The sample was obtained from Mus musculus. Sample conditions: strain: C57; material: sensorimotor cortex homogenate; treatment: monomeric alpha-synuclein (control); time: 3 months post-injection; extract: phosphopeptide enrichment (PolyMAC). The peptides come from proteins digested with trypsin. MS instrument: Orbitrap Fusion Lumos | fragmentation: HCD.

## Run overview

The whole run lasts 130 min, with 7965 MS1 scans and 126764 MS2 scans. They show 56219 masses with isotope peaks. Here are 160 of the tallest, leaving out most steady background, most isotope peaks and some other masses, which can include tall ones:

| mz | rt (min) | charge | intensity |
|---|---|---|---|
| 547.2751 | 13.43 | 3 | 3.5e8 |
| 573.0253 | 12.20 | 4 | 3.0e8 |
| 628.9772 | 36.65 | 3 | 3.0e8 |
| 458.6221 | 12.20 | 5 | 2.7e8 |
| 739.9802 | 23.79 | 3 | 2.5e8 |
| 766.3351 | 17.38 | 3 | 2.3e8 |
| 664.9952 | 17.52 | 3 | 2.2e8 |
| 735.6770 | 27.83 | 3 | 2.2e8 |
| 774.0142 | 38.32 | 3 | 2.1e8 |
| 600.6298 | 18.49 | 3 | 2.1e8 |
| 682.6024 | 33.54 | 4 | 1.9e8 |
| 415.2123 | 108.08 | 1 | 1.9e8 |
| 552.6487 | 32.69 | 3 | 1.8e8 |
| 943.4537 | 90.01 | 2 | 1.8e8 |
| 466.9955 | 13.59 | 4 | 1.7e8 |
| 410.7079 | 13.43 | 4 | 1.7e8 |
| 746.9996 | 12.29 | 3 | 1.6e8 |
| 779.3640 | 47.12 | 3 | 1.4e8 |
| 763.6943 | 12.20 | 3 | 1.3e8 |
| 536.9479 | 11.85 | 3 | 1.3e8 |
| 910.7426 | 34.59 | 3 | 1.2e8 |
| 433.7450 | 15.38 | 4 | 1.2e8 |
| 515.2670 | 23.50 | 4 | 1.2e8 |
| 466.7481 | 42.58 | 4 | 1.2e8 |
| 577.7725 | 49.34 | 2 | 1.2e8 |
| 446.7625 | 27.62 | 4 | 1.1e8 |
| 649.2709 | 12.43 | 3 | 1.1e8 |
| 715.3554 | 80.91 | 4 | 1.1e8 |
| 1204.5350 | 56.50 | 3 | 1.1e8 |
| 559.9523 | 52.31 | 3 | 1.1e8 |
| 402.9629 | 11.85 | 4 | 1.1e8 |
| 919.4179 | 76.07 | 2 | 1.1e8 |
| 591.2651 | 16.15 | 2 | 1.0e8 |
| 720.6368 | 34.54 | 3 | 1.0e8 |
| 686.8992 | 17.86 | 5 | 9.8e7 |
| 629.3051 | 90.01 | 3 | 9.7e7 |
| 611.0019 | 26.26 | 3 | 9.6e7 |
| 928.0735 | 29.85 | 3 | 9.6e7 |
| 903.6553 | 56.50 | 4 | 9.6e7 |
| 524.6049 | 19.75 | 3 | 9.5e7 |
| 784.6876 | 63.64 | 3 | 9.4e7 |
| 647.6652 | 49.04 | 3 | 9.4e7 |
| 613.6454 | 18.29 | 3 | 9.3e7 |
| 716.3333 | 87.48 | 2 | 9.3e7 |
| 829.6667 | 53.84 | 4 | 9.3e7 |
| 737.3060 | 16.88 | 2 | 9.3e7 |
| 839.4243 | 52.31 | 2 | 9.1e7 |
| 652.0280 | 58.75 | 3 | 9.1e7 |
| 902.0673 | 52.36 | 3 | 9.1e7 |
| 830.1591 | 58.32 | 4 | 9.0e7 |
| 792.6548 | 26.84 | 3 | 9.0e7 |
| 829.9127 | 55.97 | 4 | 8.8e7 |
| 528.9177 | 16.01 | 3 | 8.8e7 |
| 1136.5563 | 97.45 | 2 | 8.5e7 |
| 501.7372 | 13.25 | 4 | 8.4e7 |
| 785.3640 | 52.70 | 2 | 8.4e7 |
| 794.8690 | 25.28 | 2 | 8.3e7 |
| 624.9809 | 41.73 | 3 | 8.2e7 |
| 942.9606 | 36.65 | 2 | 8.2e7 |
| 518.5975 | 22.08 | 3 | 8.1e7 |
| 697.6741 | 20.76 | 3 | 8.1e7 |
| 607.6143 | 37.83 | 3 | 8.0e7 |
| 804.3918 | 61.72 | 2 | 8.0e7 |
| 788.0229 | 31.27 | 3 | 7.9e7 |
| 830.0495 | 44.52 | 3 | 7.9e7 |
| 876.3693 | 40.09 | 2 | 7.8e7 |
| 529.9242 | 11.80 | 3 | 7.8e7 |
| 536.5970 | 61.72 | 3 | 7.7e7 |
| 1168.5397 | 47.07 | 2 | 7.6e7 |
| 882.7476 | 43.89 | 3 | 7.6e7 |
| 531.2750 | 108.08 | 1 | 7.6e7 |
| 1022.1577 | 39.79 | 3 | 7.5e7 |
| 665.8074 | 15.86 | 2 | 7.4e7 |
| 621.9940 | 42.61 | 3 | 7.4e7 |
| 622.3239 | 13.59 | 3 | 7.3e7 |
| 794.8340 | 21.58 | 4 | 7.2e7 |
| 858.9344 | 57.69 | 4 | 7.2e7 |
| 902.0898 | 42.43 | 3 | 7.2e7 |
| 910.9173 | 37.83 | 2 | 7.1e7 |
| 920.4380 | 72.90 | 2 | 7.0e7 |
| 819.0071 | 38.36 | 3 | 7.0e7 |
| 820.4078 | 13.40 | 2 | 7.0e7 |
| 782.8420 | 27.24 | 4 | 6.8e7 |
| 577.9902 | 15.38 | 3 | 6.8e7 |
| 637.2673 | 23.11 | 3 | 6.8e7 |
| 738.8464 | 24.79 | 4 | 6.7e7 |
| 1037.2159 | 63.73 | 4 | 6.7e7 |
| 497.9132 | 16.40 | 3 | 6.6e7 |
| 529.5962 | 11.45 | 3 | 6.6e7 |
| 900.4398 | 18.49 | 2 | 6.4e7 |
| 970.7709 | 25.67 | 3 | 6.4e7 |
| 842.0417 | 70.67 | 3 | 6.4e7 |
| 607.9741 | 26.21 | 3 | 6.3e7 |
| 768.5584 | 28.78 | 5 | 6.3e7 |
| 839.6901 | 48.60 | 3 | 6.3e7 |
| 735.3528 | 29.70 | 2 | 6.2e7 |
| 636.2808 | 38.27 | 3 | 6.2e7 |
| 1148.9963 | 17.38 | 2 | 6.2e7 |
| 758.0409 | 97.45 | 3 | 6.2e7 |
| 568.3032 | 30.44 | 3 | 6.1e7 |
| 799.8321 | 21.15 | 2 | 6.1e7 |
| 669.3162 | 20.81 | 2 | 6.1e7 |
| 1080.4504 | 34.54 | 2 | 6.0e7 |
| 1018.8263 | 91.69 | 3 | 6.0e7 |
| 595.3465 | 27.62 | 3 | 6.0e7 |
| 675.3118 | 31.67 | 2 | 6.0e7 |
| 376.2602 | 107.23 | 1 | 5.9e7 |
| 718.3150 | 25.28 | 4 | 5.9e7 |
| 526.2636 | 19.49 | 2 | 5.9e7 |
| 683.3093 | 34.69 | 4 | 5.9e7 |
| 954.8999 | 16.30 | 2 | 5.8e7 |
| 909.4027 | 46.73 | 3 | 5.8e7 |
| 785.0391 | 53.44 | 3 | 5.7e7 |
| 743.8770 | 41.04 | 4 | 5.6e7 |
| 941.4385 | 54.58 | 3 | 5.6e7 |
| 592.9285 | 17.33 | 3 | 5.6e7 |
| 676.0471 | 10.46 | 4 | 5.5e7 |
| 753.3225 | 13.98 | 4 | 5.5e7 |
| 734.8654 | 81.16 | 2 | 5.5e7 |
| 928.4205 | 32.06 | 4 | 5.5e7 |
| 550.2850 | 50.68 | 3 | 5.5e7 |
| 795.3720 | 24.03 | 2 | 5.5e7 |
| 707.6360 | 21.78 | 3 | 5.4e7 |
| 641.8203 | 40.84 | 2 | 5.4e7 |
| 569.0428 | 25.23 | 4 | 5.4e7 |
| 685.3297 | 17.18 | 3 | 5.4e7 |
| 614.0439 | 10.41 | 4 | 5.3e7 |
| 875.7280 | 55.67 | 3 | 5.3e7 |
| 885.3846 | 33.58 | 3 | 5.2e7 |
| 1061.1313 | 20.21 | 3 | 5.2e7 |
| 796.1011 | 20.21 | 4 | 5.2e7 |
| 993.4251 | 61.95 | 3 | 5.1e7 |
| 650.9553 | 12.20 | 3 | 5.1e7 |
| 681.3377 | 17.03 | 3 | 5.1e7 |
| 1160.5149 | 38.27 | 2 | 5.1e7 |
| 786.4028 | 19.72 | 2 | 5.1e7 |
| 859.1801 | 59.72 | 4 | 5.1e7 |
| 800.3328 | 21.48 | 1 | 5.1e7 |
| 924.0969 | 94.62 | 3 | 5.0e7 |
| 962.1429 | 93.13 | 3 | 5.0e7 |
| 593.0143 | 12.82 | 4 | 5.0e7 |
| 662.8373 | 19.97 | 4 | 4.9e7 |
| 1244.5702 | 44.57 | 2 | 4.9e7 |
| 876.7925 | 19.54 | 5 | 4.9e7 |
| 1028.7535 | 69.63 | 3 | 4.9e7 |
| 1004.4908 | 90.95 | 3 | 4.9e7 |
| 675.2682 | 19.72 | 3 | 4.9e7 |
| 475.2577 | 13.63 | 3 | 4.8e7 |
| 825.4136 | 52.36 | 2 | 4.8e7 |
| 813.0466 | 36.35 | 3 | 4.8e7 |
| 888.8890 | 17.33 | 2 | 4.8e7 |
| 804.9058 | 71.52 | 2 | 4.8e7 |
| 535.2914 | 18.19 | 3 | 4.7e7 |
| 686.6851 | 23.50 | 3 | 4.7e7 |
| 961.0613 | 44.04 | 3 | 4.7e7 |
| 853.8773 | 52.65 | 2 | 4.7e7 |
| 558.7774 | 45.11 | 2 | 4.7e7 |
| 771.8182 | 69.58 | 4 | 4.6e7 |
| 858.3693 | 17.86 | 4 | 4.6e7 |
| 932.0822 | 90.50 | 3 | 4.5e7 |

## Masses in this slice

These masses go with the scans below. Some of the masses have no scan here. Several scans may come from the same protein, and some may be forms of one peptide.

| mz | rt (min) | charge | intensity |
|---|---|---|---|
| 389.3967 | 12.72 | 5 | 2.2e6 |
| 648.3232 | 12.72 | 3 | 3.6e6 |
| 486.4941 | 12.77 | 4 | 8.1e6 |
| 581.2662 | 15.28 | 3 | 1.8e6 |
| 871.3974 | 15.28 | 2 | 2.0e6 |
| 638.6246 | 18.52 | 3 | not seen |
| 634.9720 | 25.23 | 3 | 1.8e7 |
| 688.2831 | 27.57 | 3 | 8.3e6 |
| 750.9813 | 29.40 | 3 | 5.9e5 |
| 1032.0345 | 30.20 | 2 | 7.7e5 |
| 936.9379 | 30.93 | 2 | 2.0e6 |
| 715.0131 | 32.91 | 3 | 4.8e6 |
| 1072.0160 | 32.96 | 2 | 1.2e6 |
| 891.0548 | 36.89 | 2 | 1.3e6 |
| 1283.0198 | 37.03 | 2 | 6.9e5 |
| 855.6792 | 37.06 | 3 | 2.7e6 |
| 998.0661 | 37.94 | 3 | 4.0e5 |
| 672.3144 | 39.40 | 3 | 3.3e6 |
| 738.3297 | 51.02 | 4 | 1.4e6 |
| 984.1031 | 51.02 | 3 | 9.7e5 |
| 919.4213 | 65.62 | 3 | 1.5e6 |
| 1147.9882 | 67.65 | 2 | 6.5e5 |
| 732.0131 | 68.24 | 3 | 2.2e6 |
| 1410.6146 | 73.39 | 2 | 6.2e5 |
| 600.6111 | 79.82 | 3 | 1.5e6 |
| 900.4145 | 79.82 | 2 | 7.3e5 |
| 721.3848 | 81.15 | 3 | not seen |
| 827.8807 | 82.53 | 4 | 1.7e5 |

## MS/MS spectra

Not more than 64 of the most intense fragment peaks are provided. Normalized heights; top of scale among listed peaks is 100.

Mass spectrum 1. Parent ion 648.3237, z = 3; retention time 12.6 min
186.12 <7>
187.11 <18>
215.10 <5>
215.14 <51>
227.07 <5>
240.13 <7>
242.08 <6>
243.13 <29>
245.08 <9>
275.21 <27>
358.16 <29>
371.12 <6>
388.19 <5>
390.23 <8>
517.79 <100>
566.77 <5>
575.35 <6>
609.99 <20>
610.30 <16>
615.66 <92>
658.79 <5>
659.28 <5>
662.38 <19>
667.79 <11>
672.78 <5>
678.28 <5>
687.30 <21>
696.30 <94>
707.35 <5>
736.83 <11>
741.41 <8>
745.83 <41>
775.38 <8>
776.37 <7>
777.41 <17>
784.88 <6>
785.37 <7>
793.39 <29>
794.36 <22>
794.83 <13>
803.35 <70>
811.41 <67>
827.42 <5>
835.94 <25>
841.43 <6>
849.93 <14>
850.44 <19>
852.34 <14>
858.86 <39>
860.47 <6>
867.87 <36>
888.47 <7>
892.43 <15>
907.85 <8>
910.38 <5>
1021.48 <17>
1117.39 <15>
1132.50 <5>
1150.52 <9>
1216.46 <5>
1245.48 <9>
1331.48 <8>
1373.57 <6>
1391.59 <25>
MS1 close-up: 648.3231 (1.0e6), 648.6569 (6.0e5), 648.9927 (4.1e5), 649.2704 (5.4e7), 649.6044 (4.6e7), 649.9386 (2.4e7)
Interpretation: NVS(ph)ERKDHRPETPGIK
How sure: 0.90
From: PH and SEC7 domain-containing protein 3 (Psd3, Q2PFD7)
Ion assignments: 186.12 a2, 517.79 y9++, 615.66 precursor-H3PO4+++, 741.41 y7, 793.39 b14-H3PO4++, 794.36 b6, 811.41 b7-H3PO4, 849.93 b15-H3PO4++, 850.44 b15-H3PO4++ iso1

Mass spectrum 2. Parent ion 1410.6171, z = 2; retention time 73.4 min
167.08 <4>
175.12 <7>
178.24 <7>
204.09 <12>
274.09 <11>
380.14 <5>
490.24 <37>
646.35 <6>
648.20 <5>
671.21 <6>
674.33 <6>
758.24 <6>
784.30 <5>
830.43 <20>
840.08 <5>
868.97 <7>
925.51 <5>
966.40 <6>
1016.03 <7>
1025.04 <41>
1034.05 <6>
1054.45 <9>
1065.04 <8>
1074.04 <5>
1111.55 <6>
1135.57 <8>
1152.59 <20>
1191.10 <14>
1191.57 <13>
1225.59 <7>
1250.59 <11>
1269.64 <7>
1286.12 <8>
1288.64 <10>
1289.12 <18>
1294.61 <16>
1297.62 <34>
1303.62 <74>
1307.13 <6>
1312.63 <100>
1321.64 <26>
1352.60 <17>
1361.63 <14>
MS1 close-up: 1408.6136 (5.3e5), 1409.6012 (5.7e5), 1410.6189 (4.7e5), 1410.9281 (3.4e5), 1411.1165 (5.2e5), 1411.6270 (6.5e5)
Interpretation: S(ph)SSC(cam)GDAELLGQATLPVGS(ph)PSRPMSR
How sure: 0.40
Other candidates: SSS(ph)C(cam)GDAELLGQATLPVGS(ph)PSRPMSR, 0.30; SS(ph)SC(cam)GDAELLGQATLPVGS(ph)PSRPMSR, 0.15; anything else, 0.15
Positional isomers that this scan does not fully resolve.
From: Phospholipid transfer protein C2CD2L (C2cd2l, Q80X80)
Ion assignments for the first candidate: 175.12 y1, 490.24 y4, 646.35 y5, 830.43 y7, 1025.04 y20-H3PO4++, 1054.45 y9, 1065.04 y20-H2O++, 1074.04 y20++, 1152.59 y11-H3PO4, 1191.10 y23-H3PO4++, 1250.59 y11, 1361.63 precursor-H3PO4++

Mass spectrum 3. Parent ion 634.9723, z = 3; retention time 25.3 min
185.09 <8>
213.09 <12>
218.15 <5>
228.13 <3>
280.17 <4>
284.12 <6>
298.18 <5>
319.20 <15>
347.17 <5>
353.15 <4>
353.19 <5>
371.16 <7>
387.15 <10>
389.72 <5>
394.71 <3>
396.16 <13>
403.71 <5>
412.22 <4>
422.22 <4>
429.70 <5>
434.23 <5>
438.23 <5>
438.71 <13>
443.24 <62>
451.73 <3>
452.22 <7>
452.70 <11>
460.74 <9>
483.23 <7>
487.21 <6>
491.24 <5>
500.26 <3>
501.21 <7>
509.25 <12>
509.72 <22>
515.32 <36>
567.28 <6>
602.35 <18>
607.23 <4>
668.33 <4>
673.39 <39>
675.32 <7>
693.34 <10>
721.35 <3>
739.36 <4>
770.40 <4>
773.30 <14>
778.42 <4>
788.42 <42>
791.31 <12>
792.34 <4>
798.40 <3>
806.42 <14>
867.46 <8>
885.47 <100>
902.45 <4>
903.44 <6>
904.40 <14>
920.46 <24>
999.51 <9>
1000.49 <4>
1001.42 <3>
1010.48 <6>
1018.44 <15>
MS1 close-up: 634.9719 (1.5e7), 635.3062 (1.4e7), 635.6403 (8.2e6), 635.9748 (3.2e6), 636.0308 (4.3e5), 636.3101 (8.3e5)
Interpretation: KSHSS(ph)PSLNPDASPVTAK
How sure: 0.55
Other candidates: KSHS(ph)SPSLNPDASPVTAK, 0.40
Positional isomers that this scan does not fully resolve.
From: PH and SEC7 domain-containing protein 3 (Psd3, Q2PFD7)
Ion assignments for the first candidate: 185.09 internal-PS, 213.09 internal-PD, 218.15 y2, 228.13 internal-LN, 280.17 internal-PSL-H2O, 284.12 internal-PDA, 298.18 internal-PSL, 319.20 y3, 347.17 b7-H3PO4++, 353.19 b3, 371.16 internal-PDAS, 387.15 b7-H2O++, 396.16 b7++, 403.71 b8-H3PO4++, 412.22 internal-PSLN, 422.22 b4-H2O, 434.23 y9-H2O++, 443.24 y9++, 452.70 b8++, 460.74 b9-H3PO4++, 500.26 y10++, 501.21 b9-NH3++, 509.25 b5-H3PO4, 509.72 b9++, 515.32 y5, 567.28 internal-PDASPV, 602.35 y6, 607.23 b5, 673.39 y7, 693.34 b7-H3PO4, 770.40 y8-H2O, 773.30 b7-H2O, 788.42 y8, 791.31 b7, 806.42 b8-H3PO4, 867.46 y9-H2O, 885.47 y9, 904.40 b8, 920.46 b9-H3PO4, 999.51 y10, 1018.44 b9

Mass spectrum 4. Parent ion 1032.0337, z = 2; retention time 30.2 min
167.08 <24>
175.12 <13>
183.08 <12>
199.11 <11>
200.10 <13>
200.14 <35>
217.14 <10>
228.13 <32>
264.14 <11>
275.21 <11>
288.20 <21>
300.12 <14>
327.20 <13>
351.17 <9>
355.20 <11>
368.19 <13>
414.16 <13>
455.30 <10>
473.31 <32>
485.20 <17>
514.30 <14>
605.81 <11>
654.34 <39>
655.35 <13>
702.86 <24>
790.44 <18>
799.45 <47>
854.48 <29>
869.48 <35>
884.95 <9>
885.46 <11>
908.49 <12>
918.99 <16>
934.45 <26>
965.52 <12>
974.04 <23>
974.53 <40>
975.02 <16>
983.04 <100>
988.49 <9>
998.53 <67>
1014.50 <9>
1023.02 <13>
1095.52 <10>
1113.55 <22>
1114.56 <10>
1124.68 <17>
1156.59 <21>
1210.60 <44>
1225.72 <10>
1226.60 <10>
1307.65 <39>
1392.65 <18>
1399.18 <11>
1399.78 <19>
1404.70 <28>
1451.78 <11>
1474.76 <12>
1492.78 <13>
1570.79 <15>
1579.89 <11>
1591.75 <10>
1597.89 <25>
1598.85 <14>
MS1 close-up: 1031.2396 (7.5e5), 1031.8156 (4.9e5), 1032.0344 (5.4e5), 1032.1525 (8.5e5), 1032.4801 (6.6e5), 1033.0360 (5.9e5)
Interpretation: NLGT(ph)PTSSTPRPSITPTKK
How sure: 0.90
From: Phospholipid transfer protein C2CD2L (C2cd2l, Q80X80)
Ion assignments: 200.14 a2, 228.13 b2, 275.21 y2, 327.20 internal-PTK, 368.19 b4-H3PO4, 455.30 y4-H2O, 473.31 y4, 790.44 y15-H2O++, 799.45 y15++, 869.48 y17-H3PO4++, 983.04 precursor-H3PO4++, 1023.02 precursor-H2O++, 1124.68 y10, 1225.72 y11, 1399.78 y13, 1492.78 b15-H3PO4, 1579.89 y15-H2O, 1597.89 y15

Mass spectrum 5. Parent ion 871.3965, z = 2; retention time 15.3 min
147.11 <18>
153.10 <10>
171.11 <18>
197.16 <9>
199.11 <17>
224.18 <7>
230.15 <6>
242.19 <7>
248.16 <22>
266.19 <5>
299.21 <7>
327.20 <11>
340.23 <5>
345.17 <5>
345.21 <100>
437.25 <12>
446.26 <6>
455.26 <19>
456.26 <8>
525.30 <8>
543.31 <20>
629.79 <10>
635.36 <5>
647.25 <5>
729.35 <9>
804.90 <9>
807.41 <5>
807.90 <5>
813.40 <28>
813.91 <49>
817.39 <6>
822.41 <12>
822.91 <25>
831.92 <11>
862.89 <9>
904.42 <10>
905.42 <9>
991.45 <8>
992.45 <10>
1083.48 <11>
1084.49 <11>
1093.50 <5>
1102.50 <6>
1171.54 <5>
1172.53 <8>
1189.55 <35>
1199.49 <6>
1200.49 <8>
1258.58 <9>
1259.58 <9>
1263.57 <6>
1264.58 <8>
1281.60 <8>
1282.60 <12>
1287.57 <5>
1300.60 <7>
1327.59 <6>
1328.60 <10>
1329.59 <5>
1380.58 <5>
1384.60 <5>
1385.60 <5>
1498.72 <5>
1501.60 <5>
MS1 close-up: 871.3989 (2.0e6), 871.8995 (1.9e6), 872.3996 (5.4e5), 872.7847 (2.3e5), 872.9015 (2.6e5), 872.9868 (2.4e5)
Interpretation: KLGSS(ph)PTSSC(cam)NPTPTK
How sure: 0.98
From: Cytospin-B (Specc1, Q5SXY1)
Ion assignments: 147.11 y1, 171.11 internal-LG, 199.11 internal-PT, 224.18 b2-H2O, 230.15 y2-H2O, 242.19 b2, 248.16 y2, 299.21 b3, 327.20 y3-H2O, 345.21 y3, 446.26 y4, 455.26 b5-H3PO4, 525.30 y5-H2O, 543.31 y5, 629.79 y12-H3PO4++, 647.25 internal-PTSSC(cam)N, 817.39 y7, 822.41 precursor-H3PO4++, 862.89 precursor-NH3++, 904.42 y8, 991.45 y9, 992.45 y9 iso1, 1171.54 y11-H2O, 1172.53 y11-NH3, 1189.55 y11, 1199.49 b11, 1200.49 b11 iso1, 1258.58 y12-H3PO4, 1259.58 y12-H3PO4 iso1

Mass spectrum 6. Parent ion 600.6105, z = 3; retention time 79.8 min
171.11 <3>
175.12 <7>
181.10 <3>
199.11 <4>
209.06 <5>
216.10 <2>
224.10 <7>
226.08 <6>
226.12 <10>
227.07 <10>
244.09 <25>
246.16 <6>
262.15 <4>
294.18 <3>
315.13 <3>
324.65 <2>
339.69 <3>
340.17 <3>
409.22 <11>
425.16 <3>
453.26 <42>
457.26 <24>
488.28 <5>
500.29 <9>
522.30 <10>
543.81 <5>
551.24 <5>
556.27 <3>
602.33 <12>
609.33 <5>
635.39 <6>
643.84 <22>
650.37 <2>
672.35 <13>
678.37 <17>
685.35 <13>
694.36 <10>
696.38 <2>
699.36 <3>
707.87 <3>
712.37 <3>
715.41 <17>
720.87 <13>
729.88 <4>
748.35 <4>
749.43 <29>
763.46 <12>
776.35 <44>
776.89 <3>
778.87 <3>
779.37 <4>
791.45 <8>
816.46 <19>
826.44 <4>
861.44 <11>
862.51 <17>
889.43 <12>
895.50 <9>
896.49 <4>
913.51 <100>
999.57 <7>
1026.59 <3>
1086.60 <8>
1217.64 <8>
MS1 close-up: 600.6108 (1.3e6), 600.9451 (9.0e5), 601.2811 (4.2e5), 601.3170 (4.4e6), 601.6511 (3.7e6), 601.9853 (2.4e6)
Interpretation: DQATS(ph)MSHINLLFSR
How sure: 0.95
Other candidates: DQAT(ph)SMSHINLLFSR, 0.05
Positional isomers that this scan does not fully resolve.
From: Family with sequence similarity 171, member A1 (Fam171a1, A2ATK9)
Ion assignments for the first candidate: 175.12 y1, 216.10 a2, 226.08 b2-H2O, 227.07 b2-NH3, 244.09 b2, 262.15 y2, 315.13 b3, 409.22 y3, 488.28 internal-NLLF, 500.29 y8++, 522.30 y4, 543.81 y9++, 609.33 y10++, 635.39 y5, 643.84 y11-H3PO4++, 694.36 y12-H3PO4++, 729.88 y13-H3PO4++, 749.43 y6, 778.87 y13++, 779.37 y13++ iso1, 862.51 y7, 999.57 y8, 1086.60 y9, 1217.64 y10

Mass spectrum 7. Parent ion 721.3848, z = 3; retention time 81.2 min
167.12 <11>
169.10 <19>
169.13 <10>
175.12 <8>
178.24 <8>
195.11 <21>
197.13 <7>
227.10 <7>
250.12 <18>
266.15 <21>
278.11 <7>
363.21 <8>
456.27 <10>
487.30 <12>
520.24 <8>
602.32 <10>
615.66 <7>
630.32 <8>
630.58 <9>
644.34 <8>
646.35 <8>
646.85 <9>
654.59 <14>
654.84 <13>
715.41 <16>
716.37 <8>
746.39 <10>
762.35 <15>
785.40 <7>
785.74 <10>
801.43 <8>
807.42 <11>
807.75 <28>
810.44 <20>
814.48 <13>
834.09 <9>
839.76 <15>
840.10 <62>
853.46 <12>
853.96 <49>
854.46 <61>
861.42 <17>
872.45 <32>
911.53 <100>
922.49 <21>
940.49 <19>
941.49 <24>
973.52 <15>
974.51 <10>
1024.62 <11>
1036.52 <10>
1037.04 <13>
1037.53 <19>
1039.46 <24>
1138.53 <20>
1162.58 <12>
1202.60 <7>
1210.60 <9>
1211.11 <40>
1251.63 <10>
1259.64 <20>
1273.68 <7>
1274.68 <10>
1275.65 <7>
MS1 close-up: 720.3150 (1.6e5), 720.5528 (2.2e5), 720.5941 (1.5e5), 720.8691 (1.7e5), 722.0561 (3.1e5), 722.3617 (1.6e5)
Interpretation: NYPEGHQAAAVLPVLDLAQR
How sure: 0.90
From: NADH dehydrogenase [ubiquinone] flavoprotein 2, mitochondrial (Ndufv2, Q9D6J6)
Ion assignments: 175.12 y1, 250.12 a2, 278.11 b2, 456.27 y8++, 487.30 y4, 520.24 b10++, 602.32 y5, 715.41 y6, 814.48 y7, 911.53 y8, 1024.62 y9, 1039.46 b10, 1138.53 b11, 1251.63 b12

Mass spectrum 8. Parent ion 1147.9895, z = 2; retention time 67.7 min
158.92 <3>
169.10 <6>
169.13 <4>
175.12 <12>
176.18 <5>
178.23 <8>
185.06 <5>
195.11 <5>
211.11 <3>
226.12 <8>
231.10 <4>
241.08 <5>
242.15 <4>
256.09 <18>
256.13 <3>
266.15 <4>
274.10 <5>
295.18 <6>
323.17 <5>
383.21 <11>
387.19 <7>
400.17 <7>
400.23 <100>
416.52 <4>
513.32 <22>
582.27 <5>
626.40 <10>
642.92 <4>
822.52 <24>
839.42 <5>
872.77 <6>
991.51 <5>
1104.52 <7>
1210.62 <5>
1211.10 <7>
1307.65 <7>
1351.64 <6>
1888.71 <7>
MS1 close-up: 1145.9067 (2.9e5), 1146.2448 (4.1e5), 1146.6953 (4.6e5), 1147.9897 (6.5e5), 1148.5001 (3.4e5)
Interpretation: DSALQDTDDS(ph)DDDPVLIPGAR
How sure: 0.85
Other candidates: anything else, 0.15
From: DDB1- and CUL4-associated factor 6 (Dcaf6, Q9DC22)
Ion assignments: 175.12 y1, 185.06 b2-H2O, 226.12 internal-PGA, 242.15 internal-LQ, 256.09 b3-H2O, 274.10 b3, 383.21 y4-NH3, 387.19 b4, 400.23 y4, 513.32 y5, 626.40 y6, 822.52 y8, 1351.64 y13-H3PO4

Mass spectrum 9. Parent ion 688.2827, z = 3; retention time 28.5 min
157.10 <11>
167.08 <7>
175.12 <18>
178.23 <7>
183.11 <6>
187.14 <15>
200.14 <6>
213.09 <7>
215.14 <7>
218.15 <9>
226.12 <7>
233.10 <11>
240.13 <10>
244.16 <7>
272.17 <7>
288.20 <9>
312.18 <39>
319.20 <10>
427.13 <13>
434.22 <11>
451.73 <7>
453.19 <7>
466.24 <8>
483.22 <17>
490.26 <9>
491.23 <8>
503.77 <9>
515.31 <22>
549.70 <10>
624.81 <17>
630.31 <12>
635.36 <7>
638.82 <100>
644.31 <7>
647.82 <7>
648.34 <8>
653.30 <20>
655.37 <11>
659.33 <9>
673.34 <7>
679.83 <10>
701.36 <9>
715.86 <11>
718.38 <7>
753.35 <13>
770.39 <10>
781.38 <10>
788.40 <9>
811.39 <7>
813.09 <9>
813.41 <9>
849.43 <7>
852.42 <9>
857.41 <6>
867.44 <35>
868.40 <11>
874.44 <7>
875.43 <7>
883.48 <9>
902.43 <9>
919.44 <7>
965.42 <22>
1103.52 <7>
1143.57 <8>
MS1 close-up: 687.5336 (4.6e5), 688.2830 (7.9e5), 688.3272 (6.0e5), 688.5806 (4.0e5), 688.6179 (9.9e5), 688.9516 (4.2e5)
Interpretation: KSHSS(ph)PS(ph)LNPDAS(ph)PVTAK
How sure: 0.25
Other candidates: KSHS(ph)S(ph)PSLNPDAS(ph)PVTAK, 0.20; KS(ph)HSS(ph)PSLNPDAS(ph)PVTAK, 0.20; KSHS(ph)SPS(ph)LNPDAS(ph)PVTAK, 0.05; anything else, 0.30
Positional isomers that this scan does not fully resolve.
From: PH and SEC7 domain-containing protein 3 (Psd3, Q2PFD7), if the peptide is right
Ion assignments for the first candidate: 200.14 y2-H2O, 218.15 y2, 319.20 y3, 427.13 b7-H2O++, 434.22 y9-H3PO4++, 483.22 y9++, 515.31 y5, 549.70 b9++, 655.37 y7-H3PO4, 753.35 y7, 867.44 y9-H3PO4, 965.42 y9

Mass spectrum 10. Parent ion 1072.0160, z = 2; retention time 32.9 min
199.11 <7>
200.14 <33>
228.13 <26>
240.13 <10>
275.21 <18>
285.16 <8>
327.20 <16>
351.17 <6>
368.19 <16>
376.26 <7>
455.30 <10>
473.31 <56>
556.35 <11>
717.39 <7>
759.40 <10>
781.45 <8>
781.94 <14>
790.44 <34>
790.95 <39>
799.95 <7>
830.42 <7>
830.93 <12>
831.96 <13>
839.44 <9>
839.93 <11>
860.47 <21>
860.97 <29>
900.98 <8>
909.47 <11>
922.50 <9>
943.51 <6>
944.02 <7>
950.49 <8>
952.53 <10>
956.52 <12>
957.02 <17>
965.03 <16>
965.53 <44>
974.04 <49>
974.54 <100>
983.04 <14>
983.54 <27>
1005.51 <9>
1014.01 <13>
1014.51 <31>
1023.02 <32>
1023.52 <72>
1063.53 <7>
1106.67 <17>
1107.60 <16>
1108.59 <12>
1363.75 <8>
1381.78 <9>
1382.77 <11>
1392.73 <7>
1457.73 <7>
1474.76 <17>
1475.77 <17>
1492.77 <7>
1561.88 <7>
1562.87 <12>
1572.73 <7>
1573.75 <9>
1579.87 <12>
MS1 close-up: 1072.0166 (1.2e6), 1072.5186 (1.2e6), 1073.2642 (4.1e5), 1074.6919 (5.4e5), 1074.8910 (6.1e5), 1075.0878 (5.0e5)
Against scan 4, the neutral mass is about 79.96 Da heavier. Shared peaks include that scan's b2, y2 and y4. Shifted by that mass, divided by the ion's charge: scan 4's y15++ to 839.44.
Interpretation: NLGT(ph)PTSSTPRPSIT(ph)PTKK
How sure: 0.90
Other candidates: NLGT(ph)PTSSTPRPS(ph)ITPTKK, 0.05
Positional isomers that this scan does not fully resolve.
From: Phospholipid transfer protein C2CD2L (C2cd2l, Q80X80)
Ion assignments for the first candidate: 200.14 a2, 228.13 b2, 275.21 y2, 285.16 b3, 327.20 internal-PTK, 368.19 b4-H3PO4, 376.26 y3, 455.30 y4-H2O, 473.31 y4, 556.35 y5-H3PO4, 790.44 y15-H3PO4++, 790.95 y15-H3PO4++ iso1, 830.42 y15-H2O++, 839.44 y15++, 909.47 y17-H3PO4++, 1023.02 precursor-H3PO4++, 1023.52 precursor-H3PO4++ iso1, 1106.67 y10-H3PO4, 1107.60 y9, 1381.78 y13-H3PO4, 1382.77 y13-H3PO4 iso1, 1392.73 y12, 1572.73 b15-H3PO4, 1579.87 y15-H3PO4

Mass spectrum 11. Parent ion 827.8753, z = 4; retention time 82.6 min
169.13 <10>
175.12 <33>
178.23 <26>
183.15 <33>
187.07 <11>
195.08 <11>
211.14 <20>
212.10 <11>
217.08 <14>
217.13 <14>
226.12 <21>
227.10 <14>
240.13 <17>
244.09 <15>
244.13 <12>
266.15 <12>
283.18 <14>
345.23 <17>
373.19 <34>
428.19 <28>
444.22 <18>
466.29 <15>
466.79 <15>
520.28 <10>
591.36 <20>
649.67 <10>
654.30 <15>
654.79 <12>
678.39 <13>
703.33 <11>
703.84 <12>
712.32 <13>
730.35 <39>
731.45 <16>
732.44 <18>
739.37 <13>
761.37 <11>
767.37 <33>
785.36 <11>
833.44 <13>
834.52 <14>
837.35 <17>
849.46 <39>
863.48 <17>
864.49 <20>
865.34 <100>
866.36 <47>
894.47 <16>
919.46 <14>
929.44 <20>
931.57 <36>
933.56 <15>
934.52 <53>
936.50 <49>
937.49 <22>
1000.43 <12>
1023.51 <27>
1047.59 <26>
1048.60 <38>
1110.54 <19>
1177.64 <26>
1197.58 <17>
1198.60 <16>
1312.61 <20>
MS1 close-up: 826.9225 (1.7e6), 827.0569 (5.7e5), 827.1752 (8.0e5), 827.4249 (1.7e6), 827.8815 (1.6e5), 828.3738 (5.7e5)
Interpretation: RSDS(ph)PEIPFQAATGSSDGLDSSSSGNSFVGLR
How sure: 0.75
Other candidates: RS(ph)DSPEIPFQAATGSSDGLDSSSSGNSFVGLR, 0.15
Positional isomers that this scan does not fully resolve.
From: TP53-binding protein 1 (Tp53bp1, P70399)
Ion assignments for the first candidate: 175.12 y1, 345.23 y3, 373.19 internal-PFQ, 428.19 b4-H3PO4, 444.22 internal-PFQA, 591.36 y5, 654.79 b11++, 678.39 y6, 767.37 b7-H3PO4, 837.35 a7, 849.46 y8, 865.34 b7, 919.46 y9-NH3, 936.50 y9, 1023.51 y10, 1197.58 y12, 1312.61 y13

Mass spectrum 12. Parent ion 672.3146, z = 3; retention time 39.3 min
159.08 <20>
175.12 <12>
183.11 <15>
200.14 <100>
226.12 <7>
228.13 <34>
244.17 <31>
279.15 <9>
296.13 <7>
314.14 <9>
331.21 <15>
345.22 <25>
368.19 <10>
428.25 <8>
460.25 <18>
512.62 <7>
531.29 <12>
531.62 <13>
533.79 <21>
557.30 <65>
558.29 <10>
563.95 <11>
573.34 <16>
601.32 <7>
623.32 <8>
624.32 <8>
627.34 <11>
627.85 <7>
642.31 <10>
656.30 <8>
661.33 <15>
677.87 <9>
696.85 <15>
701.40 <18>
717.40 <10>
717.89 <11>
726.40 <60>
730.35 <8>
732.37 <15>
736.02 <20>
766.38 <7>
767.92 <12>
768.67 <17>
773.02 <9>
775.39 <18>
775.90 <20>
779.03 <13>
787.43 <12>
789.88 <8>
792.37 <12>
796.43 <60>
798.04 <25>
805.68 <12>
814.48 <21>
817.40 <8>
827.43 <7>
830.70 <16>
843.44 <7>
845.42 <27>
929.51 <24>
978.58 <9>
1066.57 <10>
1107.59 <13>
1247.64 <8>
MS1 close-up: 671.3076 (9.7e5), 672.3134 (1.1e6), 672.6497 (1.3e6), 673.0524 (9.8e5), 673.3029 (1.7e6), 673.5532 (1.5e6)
Relative to scan 10, this peptide measures about 128.10 Da lighter. The peaks in common include scan 10's b2. Shifted by that mass, divided by the ion's charge: scan 10's y4 to 345.22 (y3 here), y15++ to 775.39 (y14++ here).
Interpretation: NLGT(ph)PTSSTPRPSIT(ph)PTK
How sure: 0.70
Other candidates: NLGT(ph)PTSSTPRPS(ph)ITPTK, 0.05; anything else, 0.25
Positional isomers that this scan does not fully resolve.
From: Phospholipid transfer protein C2CD2L (C2cd2l, Q80X80), if the peptide is right
Ion assignments for the first candidate: 200.14 a2, 228.13 b2, 345.22 y3, 368.19 b4-H3PO4, 428.25 y4-H3PO4, 627.34 y12-H3PO4++, 677.87 y13-H3PO4++, 726.40 y14-H3PO4++, 766.38 y14-H2O++, 775.39 y14++, 775.90 y14++ iso1, 845.42 y16-H3PO4++, 978.58 y9-H3PO4

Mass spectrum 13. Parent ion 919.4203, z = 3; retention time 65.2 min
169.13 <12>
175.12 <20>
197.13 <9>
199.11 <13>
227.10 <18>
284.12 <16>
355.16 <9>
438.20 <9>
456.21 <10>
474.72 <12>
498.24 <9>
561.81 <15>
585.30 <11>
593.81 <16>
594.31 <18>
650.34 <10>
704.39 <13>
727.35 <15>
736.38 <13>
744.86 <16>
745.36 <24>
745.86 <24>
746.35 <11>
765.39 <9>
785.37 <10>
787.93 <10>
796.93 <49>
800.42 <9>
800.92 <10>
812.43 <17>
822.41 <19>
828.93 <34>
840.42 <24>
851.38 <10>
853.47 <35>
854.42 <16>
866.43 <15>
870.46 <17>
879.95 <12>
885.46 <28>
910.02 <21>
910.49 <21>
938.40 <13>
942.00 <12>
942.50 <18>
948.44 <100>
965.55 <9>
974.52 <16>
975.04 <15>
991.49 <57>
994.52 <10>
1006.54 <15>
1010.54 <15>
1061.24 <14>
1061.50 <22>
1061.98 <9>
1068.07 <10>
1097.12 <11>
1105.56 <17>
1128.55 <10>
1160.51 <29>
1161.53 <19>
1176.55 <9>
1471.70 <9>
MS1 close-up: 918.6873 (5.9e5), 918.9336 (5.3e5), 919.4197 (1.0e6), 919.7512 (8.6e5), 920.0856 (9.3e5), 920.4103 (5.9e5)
Interpretation: S(ph)SSC(cam)GDAELLGQATLPVGSPSRPM(ox)SR
How sure: 0.45
Other candidates: SS(ph)SC(cam)GDAELLGQATLPVGSPSRPM(ox)SR, 0.20; SSS(ph)C(cam)GDAELLGQATLPVGSPSRPM(ox)SR, 0.20
Positional isomers that this scan does not fully resolve.
From: Phospholipid transfer protein C2CD2L (C2cd2l, Q80X80)
Ion assignments for the first candidate: 175.12 y1, 561.81 y11-CH4SO++, 585.30 y11-NH3++, 593.81 y11++, 594.31 y11++ iso1, 650.34 y12++, 704.39 y14-CH4SO++, 736.38 y14++, 796.93 y16-CH4SO++, 800.42 y15++, 800.92 y15++ iso1, 828.93 y16++, 853.47 y17-CH4SO++, 885.46 y17++, 910.02 y18-CH4SO++, 942.00 y18++, 942.50 y18++ iso1, 1006.54 y19++

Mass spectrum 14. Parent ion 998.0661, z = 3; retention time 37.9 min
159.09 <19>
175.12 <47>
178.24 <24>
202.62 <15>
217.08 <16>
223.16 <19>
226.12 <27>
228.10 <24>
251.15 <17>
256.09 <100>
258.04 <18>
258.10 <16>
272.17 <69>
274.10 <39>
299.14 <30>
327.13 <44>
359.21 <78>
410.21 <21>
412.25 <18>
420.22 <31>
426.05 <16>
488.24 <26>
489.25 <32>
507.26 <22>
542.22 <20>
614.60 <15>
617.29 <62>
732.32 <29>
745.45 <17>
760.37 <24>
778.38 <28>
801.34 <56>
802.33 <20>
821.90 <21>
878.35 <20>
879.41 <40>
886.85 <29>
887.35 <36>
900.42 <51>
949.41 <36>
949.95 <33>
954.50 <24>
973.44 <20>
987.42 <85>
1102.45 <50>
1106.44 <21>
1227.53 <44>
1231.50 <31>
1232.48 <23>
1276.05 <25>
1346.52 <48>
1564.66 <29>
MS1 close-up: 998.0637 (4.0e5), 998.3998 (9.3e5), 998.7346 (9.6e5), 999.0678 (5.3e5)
Interpretation: DGTAPPPQSPSSPGSGQDEDWS(ph)DEESPR
How sure: 0.90
From: Protein kinase C and casein kinase II substrate protein 3 (Pacsin3, Q99JB8)
Ion assignments: 159.09 W immonium, 175.12 y1, 217.08 internal-ES, 226.12 internal-PQ, 256.09 b3-H2O, 272.17 y2, 274.10 b3, 299.14 internal-PGSG, 327.13 b4-H2O, 359.21 y3, 410.21 internal-PPQS, 420.22 internal-PPPQ, 488.24 y4, 507.26 internal-PPPQS, 542.22 internal-PGSGQD, 617.29 y5, 732.32 y6, 801.34 y7-H3PO4, 886.85 y16-H3PO4++, 887.35 y16-H3PO4++ iso1, 987.42 y8-H3PO4, 1102.45 y9-H3PO4, 1231.50 y10-H3PO4, 1346.52 y11-H3PO4

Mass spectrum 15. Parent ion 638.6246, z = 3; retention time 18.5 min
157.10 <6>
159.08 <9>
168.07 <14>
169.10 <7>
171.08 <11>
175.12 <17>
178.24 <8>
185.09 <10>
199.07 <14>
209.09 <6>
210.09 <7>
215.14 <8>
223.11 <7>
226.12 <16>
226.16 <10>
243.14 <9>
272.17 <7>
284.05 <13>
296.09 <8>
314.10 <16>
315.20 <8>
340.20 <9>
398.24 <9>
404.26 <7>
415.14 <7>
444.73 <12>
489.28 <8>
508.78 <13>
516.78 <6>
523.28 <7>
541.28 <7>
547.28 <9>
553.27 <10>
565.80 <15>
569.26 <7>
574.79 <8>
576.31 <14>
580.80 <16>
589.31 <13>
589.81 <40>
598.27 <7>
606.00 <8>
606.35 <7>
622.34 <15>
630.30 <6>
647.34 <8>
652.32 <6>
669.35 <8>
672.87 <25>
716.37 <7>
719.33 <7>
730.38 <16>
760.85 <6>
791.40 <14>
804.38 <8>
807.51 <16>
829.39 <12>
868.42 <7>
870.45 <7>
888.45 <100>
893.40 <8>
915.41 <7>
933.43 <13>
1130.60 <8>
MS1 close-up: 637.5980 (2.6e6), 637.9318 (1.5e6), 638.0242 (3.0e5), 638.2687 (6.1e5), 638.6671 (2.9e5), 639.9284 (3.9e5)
Interpretation: ASS(ph)EDTLNKPGSASSGVAR
How sure: 0.85
Other candidates: AS(ph)SEDTLNKPGSASSGVAR, 0.15
Positional isomers that this scan does not fully resolve.
From: Cytospin-B (Specc1, Q5SXY1)
Ion assignments for the first candidate: 159.08 b2, 175.12 y1, 340.20 internal-NKP, 444.73 y10++, 489.28 y5, 508.78 y11++, 565.80 y12++, 576.31 y6, 622.34 y13++, 647.34 y7, 672.87 y14++, 716.37 y8-H2O, 730.38 y15++, 791.40 y9, 870.45 y10-H2O, 888.45 y10, 1130.60 y12

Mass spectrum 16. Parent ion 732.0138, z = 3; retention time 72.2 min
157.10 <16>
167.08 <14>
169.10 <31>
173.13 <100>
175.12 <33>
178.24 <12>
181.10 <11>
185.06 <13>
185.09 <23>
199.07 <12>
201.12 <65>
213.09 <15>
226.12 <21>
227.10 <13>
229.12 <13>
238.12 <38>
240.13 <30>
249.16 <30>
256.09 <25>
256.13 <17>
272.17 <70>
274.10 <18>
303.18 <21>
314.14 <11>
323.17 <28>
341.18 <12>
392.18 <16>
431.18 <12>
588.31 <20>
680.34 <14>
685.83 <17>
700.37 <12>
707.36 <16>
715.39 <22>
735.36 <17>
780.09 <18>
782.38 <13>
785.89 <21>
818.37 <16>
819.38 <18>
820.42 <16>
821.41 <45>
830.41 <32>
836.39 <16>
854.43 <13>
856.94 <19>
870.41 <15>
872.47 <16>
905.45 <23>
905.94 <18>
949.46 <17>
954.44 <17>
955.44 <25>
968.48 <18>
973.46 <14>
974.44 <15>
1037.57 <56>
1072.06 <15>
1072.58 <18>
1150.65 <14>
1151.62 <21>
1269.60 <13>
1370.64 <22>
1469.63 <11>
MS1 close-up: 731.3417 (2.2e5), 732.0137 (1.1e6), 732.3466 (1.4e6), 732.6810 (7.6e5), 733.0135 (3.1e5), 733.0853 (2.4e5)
Interpretation: SLSPAATVTAELHYEQGS(ph)PR
How sure: 0.60
Other candidates: SLS(ph)PAATVTAELHYEQGSPR, 0.15; SLSPAAT(ph)VTAELHYEQGSPR, 0.05; SLSPAATVT(ph)AELHYEQGSPR, 0.05
Positional isomers that this scan does not fully resolve.
From: Phospholipid transfer protein C2CD2L (C2cd2l, Q80X80)
Ion assignments for the first candidate: 173.13 a2, 175.12 y1, 201.12 b2, 238.12 internal-SPA-H2O, 240.13 internal-PAA, 256.13 internal-SPA, 272.17 y2, 341.18 internal-PAAT, 785.89 b15++, 818.37 y7-H3PO4, 955.44 y8-H3PO4

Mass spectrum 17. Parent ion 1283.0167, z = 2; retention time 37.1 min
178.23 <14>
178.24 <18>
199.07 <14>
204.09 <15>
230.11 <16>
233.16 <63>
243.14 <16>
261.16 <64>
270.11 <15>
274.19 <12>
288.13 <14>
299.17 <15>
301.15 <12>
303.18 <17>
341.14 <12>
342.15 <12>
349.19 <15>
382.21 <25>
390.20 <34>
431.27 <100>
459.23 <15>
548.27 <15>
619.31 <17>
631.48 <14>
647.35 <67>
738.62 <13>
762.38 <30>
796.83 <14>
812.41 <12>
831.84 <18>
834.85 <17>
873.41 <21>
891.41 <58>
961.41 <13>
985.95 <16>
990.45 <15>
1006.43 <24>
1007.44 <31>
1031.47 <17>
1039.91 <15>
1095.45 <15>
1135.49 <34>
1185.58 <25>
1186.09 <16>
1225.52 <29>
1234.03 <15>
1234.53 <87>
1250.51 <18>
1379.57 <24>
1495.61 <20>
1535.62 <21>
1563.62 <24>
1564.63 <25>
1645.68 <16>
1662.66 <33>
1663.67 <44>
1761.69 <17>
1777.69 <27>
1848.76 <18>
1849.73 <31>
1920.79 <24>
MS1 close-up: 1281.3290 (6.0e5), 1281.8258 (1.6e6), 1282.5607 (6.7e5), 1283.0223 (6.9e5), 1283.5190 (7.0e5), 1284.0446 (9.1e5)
Interpretation: FLESAAADVS(ph)DEDEDEDTDGRAK
How sure: 0.99
From: Striatin (Strn, O55106)
Ion assignments: 230.11 internal-SAA, 233.16 a2, 243.14 internal-LE, 261.16 b2, 390.20 b3, 431.27 y4, 459.23 b4-H2O, 548.27 b5, 619.31 b6, 647.35 y6, 762.38 y7, 831.84 y15-H3PO4++, 873.41 y8-H2O, 891.41 y8, 1135.49 y10, 1234.03 precursor-H3PO4++, 1250.51 y11, 1379.57 y12, 1662.66 y15-H3PO4, 1663.67 y15-H3PO4 iso1, 1777.69 y16-H3PO4

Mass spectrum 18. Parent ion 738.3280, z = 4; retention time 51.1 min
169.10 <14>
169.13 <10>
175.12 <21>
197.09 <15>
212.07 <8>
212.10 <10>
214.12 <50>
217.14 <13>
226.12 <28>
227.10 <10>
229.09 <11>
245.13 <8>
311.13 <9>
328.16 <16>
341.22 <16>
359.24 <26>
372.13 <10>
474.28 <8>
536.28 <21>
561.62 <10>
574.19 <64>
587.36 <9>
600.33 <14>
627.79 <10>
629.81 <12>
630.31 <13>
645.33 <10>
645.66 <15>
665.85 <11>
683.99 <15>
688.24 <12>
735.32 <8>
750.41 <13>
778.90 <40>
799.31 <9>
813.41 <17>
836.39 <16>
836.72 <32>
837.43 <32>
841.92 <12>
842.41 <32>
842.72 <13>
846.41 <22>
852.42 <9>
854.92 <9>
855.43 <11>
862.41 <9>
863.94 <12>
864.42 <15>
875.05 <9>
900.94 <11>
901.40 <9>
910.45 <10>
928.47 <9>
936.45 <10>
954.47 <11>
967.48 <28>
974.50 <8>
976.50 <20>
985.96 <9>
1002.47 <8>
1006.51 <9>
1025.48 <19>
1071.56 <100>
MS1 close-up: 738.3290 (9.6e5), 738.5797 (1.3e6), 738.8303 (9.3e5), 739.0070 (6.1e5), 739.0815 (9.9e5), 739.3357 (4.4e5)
Interpretation: VNNPGGC(cam)SDPQTS(ph)PEMKPHSYLDAIR
How sure: 0.98
From: E3 ubiquitin-protein ligase makorin-2 (Mkrn2, Q9ERV1)
Ion assignments: 175.12 y1, 197.09 b2-NH3, 212.10 internal-NP, 214.12 b2, 226.12 internal-PQ, 227.10 internal-PE, 229.09 internal-NN, 311.13 b3-NH3, 328.16 b3, 359.24 y3, 372.13 internal-PGGC(cam), 474.28 y4, 536.28 y9++, 574.19 internal-PGGC(cam)SD, 587.36 y5, 600.33 y10++, 665.85 y11++, 683.99 y17+++, 750.41 y6, 778.90 y13++, 813.41 y14-H3PO4++, 862.41 y14++, 863.94 y15-H3PO4++, 875.05 y23+++, 974.50 y8, 976.50 y17-H3PO4++, 1025.48 y17++, 1071.56 y9

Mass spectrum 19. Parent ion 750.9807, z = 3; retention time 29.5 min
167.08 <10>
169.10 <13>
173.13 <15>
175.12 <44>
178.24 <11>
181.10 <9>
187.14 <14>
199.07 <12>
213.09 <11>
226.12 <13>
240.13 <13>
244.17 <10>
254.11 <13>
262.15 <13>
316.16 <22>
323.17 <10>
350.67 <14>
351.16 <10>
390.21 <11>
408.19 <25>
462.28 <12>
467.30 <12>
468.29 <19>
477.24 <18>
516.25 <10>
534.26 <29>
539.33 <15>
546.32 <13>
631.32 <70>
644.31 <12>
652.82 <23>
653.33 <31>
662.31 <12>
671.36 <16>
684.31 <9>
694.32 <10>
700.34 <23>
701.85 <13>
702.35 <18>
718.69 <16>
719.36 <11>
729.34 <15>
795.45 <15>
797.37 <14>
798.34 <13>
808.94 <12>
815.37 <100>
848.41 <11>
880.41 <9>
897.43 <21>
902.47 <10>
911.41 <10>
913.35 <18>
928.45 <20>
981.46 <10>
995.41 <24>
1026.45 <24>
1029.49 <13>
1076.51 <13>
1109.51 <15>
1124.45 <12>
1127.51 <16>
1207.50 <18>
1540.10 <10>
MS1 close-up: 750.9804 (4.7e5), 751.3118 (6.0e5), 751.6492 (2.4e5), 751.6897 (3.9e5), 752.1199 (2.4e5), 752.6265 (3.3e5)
Interpretation: KVAS(ph)VEEGDETLDS(ph)PGSQSR
How sure: 0.99
From: 1-phosphatidylinositol 4,5-bisphosphate phosphodiesterase eta-2 (Plch2, A2AP18)
Ion assignments: 175.12 y1, 262.15 y2, 316.16 y6++, 350.67 y7-H3PO4++, 390.21 y3, 408.19 y8-H3PO4++, 467.30 b5-H3PO4, 477.24 y4, 516.25 y5-H2O, 534.26 y5, 631.32 y6, 700.34 y7-H3PO4, 815.37 y8-H3PO4, 897.43 b9-H3PO4, 928.45 y9-H3PO4, 995.41 b9, 1029.49 y10-H3PO4, 1124.45 b10

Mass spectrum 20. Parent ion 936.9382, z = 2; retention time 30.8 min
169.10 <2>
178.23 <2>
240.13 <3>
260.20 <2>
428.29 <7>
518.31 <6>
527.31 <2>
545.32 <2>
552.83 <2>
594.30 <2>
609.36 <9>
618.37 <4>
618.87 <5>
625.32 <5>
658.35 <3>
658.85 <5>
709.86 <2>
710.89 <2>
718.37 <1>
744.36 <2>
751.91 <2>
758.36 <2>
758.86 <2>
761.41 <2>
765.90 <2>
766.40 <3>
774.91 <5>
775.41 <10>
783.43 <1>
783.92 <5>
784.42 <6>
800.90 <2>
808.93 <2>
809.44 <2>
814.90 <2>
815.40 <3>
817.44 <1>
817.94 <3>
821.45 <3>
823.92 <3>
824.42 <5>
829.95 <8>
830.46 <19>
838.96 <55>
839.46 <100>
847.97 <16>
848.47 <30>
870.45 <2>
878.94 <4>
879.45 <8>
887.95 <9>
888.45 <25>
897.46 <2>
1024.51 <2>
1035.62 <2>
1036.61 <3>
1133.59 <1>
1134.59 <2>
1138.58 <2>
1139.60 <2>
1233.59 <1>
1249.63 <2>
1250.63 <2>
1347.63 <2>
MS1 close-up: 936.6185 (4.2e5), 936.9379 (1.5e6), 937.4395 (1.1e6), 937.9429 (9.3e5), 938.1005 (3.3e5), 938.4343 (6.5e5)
Interpretation: ASVSDLS(ph)PRERS(ph)PALK
How sure: 0.35
Other candidates: AS(ph)VSDLSPRERS(ph)PALK, 0.25; ASVS(ph)DLSPRERS(ph)PALK, 0.20; anything else, 0.20
Positional isomers that this scan does not fully resolve.
From: Thyroid hormone receptor-associated protein 3 (Thrap3, Q569Z6)
Ion assignments for the first candidate: 240.13 b3-H2O, 260.20 y2, 428.29 y4, 518.31 y9-H3PO4++, 658.35 y11-H3PO4++, 758.36 b14-H3PO4++, 814.90 b15-H3PO4++, 815.40 b15-H3PO4++ iso1, 887.95 precursor-H3PO4++, 1024.51 b10-H3PO4, 1035.62 y9-H3PO4, 1133.59 y9, 1134.59 y9 iso1, 1347.63 b12-H3PO4

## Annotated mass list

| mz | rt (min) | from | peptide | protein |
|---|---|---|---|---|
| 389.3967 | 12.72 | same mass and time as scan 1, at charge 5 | NVS(ph)ERKDHRPETPGIK | Psd3 |
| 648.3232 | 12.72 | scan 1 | NVS(ph)ERKDHRPETPGIK | Psd3 |
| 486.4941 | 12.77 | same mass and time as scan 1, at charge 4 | NVS(ph)ERKDHRPETPGIK | Psd3 |
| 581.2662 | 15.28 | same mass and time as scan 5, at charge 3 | KLGSS(ph)PTSSC(cam)NPTPTK | Specc1 |
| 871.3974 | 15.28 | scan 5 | KLGSS(ph)PTSSC(cam)NPTPTK | Specc1 |
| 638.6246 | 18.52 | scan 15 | ASS(ph)EDTLNKPGSASSGVAR (site uncertain) | Specc1 |
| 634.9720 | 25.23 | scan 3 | KSHSS(ph)PSLNPDASPVTAK (site uncertain) | Psd3 |
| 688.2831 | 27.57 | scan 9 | KSHSS(ph)PS(ph)LNPDAS(ph)PVTAK (only a guess) | Psd3, if the peptide is right |
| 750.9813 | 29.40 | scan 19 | KVAS(ph)VEEGDETLDS(ph)PGSQSR | Plch2 |
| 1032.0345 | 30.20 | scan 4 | NLGT(ph)PTSSTPRPSITPTKK | C2cd2l |
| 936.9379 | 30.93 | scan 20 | ASVSDLS(ph)PRERS(ph)PALK (site uncertain) | Thrap3 |
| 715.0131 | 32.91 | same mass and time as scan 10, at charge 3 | NLGT(ph)PTSSTPRPSIT(ph)PTKK (site uncertain) | C2cd2l |
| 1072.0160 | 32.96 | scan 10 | NLGT(ph)PTSSTPRPSIT(ph)PTKK (site uncertain) | C2cd2l |
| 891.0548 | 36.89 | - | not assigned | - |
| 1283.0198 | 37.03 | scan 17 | FLESAAADVS(ph)DEDEDEDTDGRAK | Strn |
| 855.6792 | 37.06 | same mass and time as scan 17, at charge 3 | FLESAAADVS(ph)DEDEDEDTDGRAK | Strn |
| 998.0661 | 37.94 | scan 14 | DGTAPPPQSPSSPGSGQDEDWS(ph)DEESPR | Pacsin3 |
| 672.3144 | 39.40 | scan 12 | NLGT(ph)PTSSTPRPSIT(ph)PTK (uncertain) | C2cd2l, if the peptide is right |
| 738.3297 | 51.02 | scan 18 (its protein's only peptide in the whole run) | VNNPGGC(cam)SDPQTS(ph)PEMKPHSYLDAIR | Mkrn2 (rests on one peptide) |
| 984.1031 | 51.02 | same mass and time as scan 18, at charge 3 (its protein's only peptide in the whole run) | VNNPGGC(cam)SDPQTS(ph)PEMKPHSYLDAIR | Mkrn2 (rests on one peptide) |
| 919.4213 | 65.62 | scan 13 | S(ph)SSC(cam)GDAELLGQATLPVGSPSRPM(ox)SR (site uncertain) | C2cd2l |
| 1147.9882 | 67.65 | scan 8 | DSALQDTDDS(ph)DDDPVLIPGAR | Dcaf6 |
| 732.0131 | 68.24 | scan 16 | SLSPAATVTAELHYEQGS(ph)PR (site uncertain) | C2cd2l |
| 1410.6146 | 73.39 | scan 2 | S(ph)SSC(cam)GDAELLGQATLPVGS(ph)PSRPMSR (site uncertain) | C2cd2l |
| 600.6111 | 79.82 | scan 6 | DQATS(ph)MSHINLLFSR (site uncertain) | Fam171a1 |
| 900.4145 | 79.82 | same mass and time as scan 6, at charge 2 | DQATS(ph)MSHINLLFSR (site uncertain) | Fam171a1 |
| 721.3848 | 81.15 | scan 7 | NYPEGHQAAAVLPVLDLAQR | Ndufv2 |
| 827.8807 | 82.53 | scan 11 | RSDS(ph)PEIPFQAATGSSDGLDSSSSGNSFVGLR (site uncertain) | Tp53bp1 |

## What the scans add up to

- Scans 1 and 3: 2 peptides of PH and SEC7 domain-containing protein 3 (Psd3, Q2PFD7). These scans cover residues 997-1014 and 1018-1033 of its 1037 residues. Scan 9 may belong here too.
- Scans 2, 4, 10, 13 and 16: 3 peptides of Phospholipid transfer protein C2CD2L (C2cd2l, Q80X80). These scans cover residues 356-381 and 394-432 of its 706 residues. Scan 12 may belong here too.
- Scans 5 and 15: 2 peptides of Cytospin-B (Specc1, Q5SXY1). These scans cover residues 53-71 and 129-144 of its 1067 residues.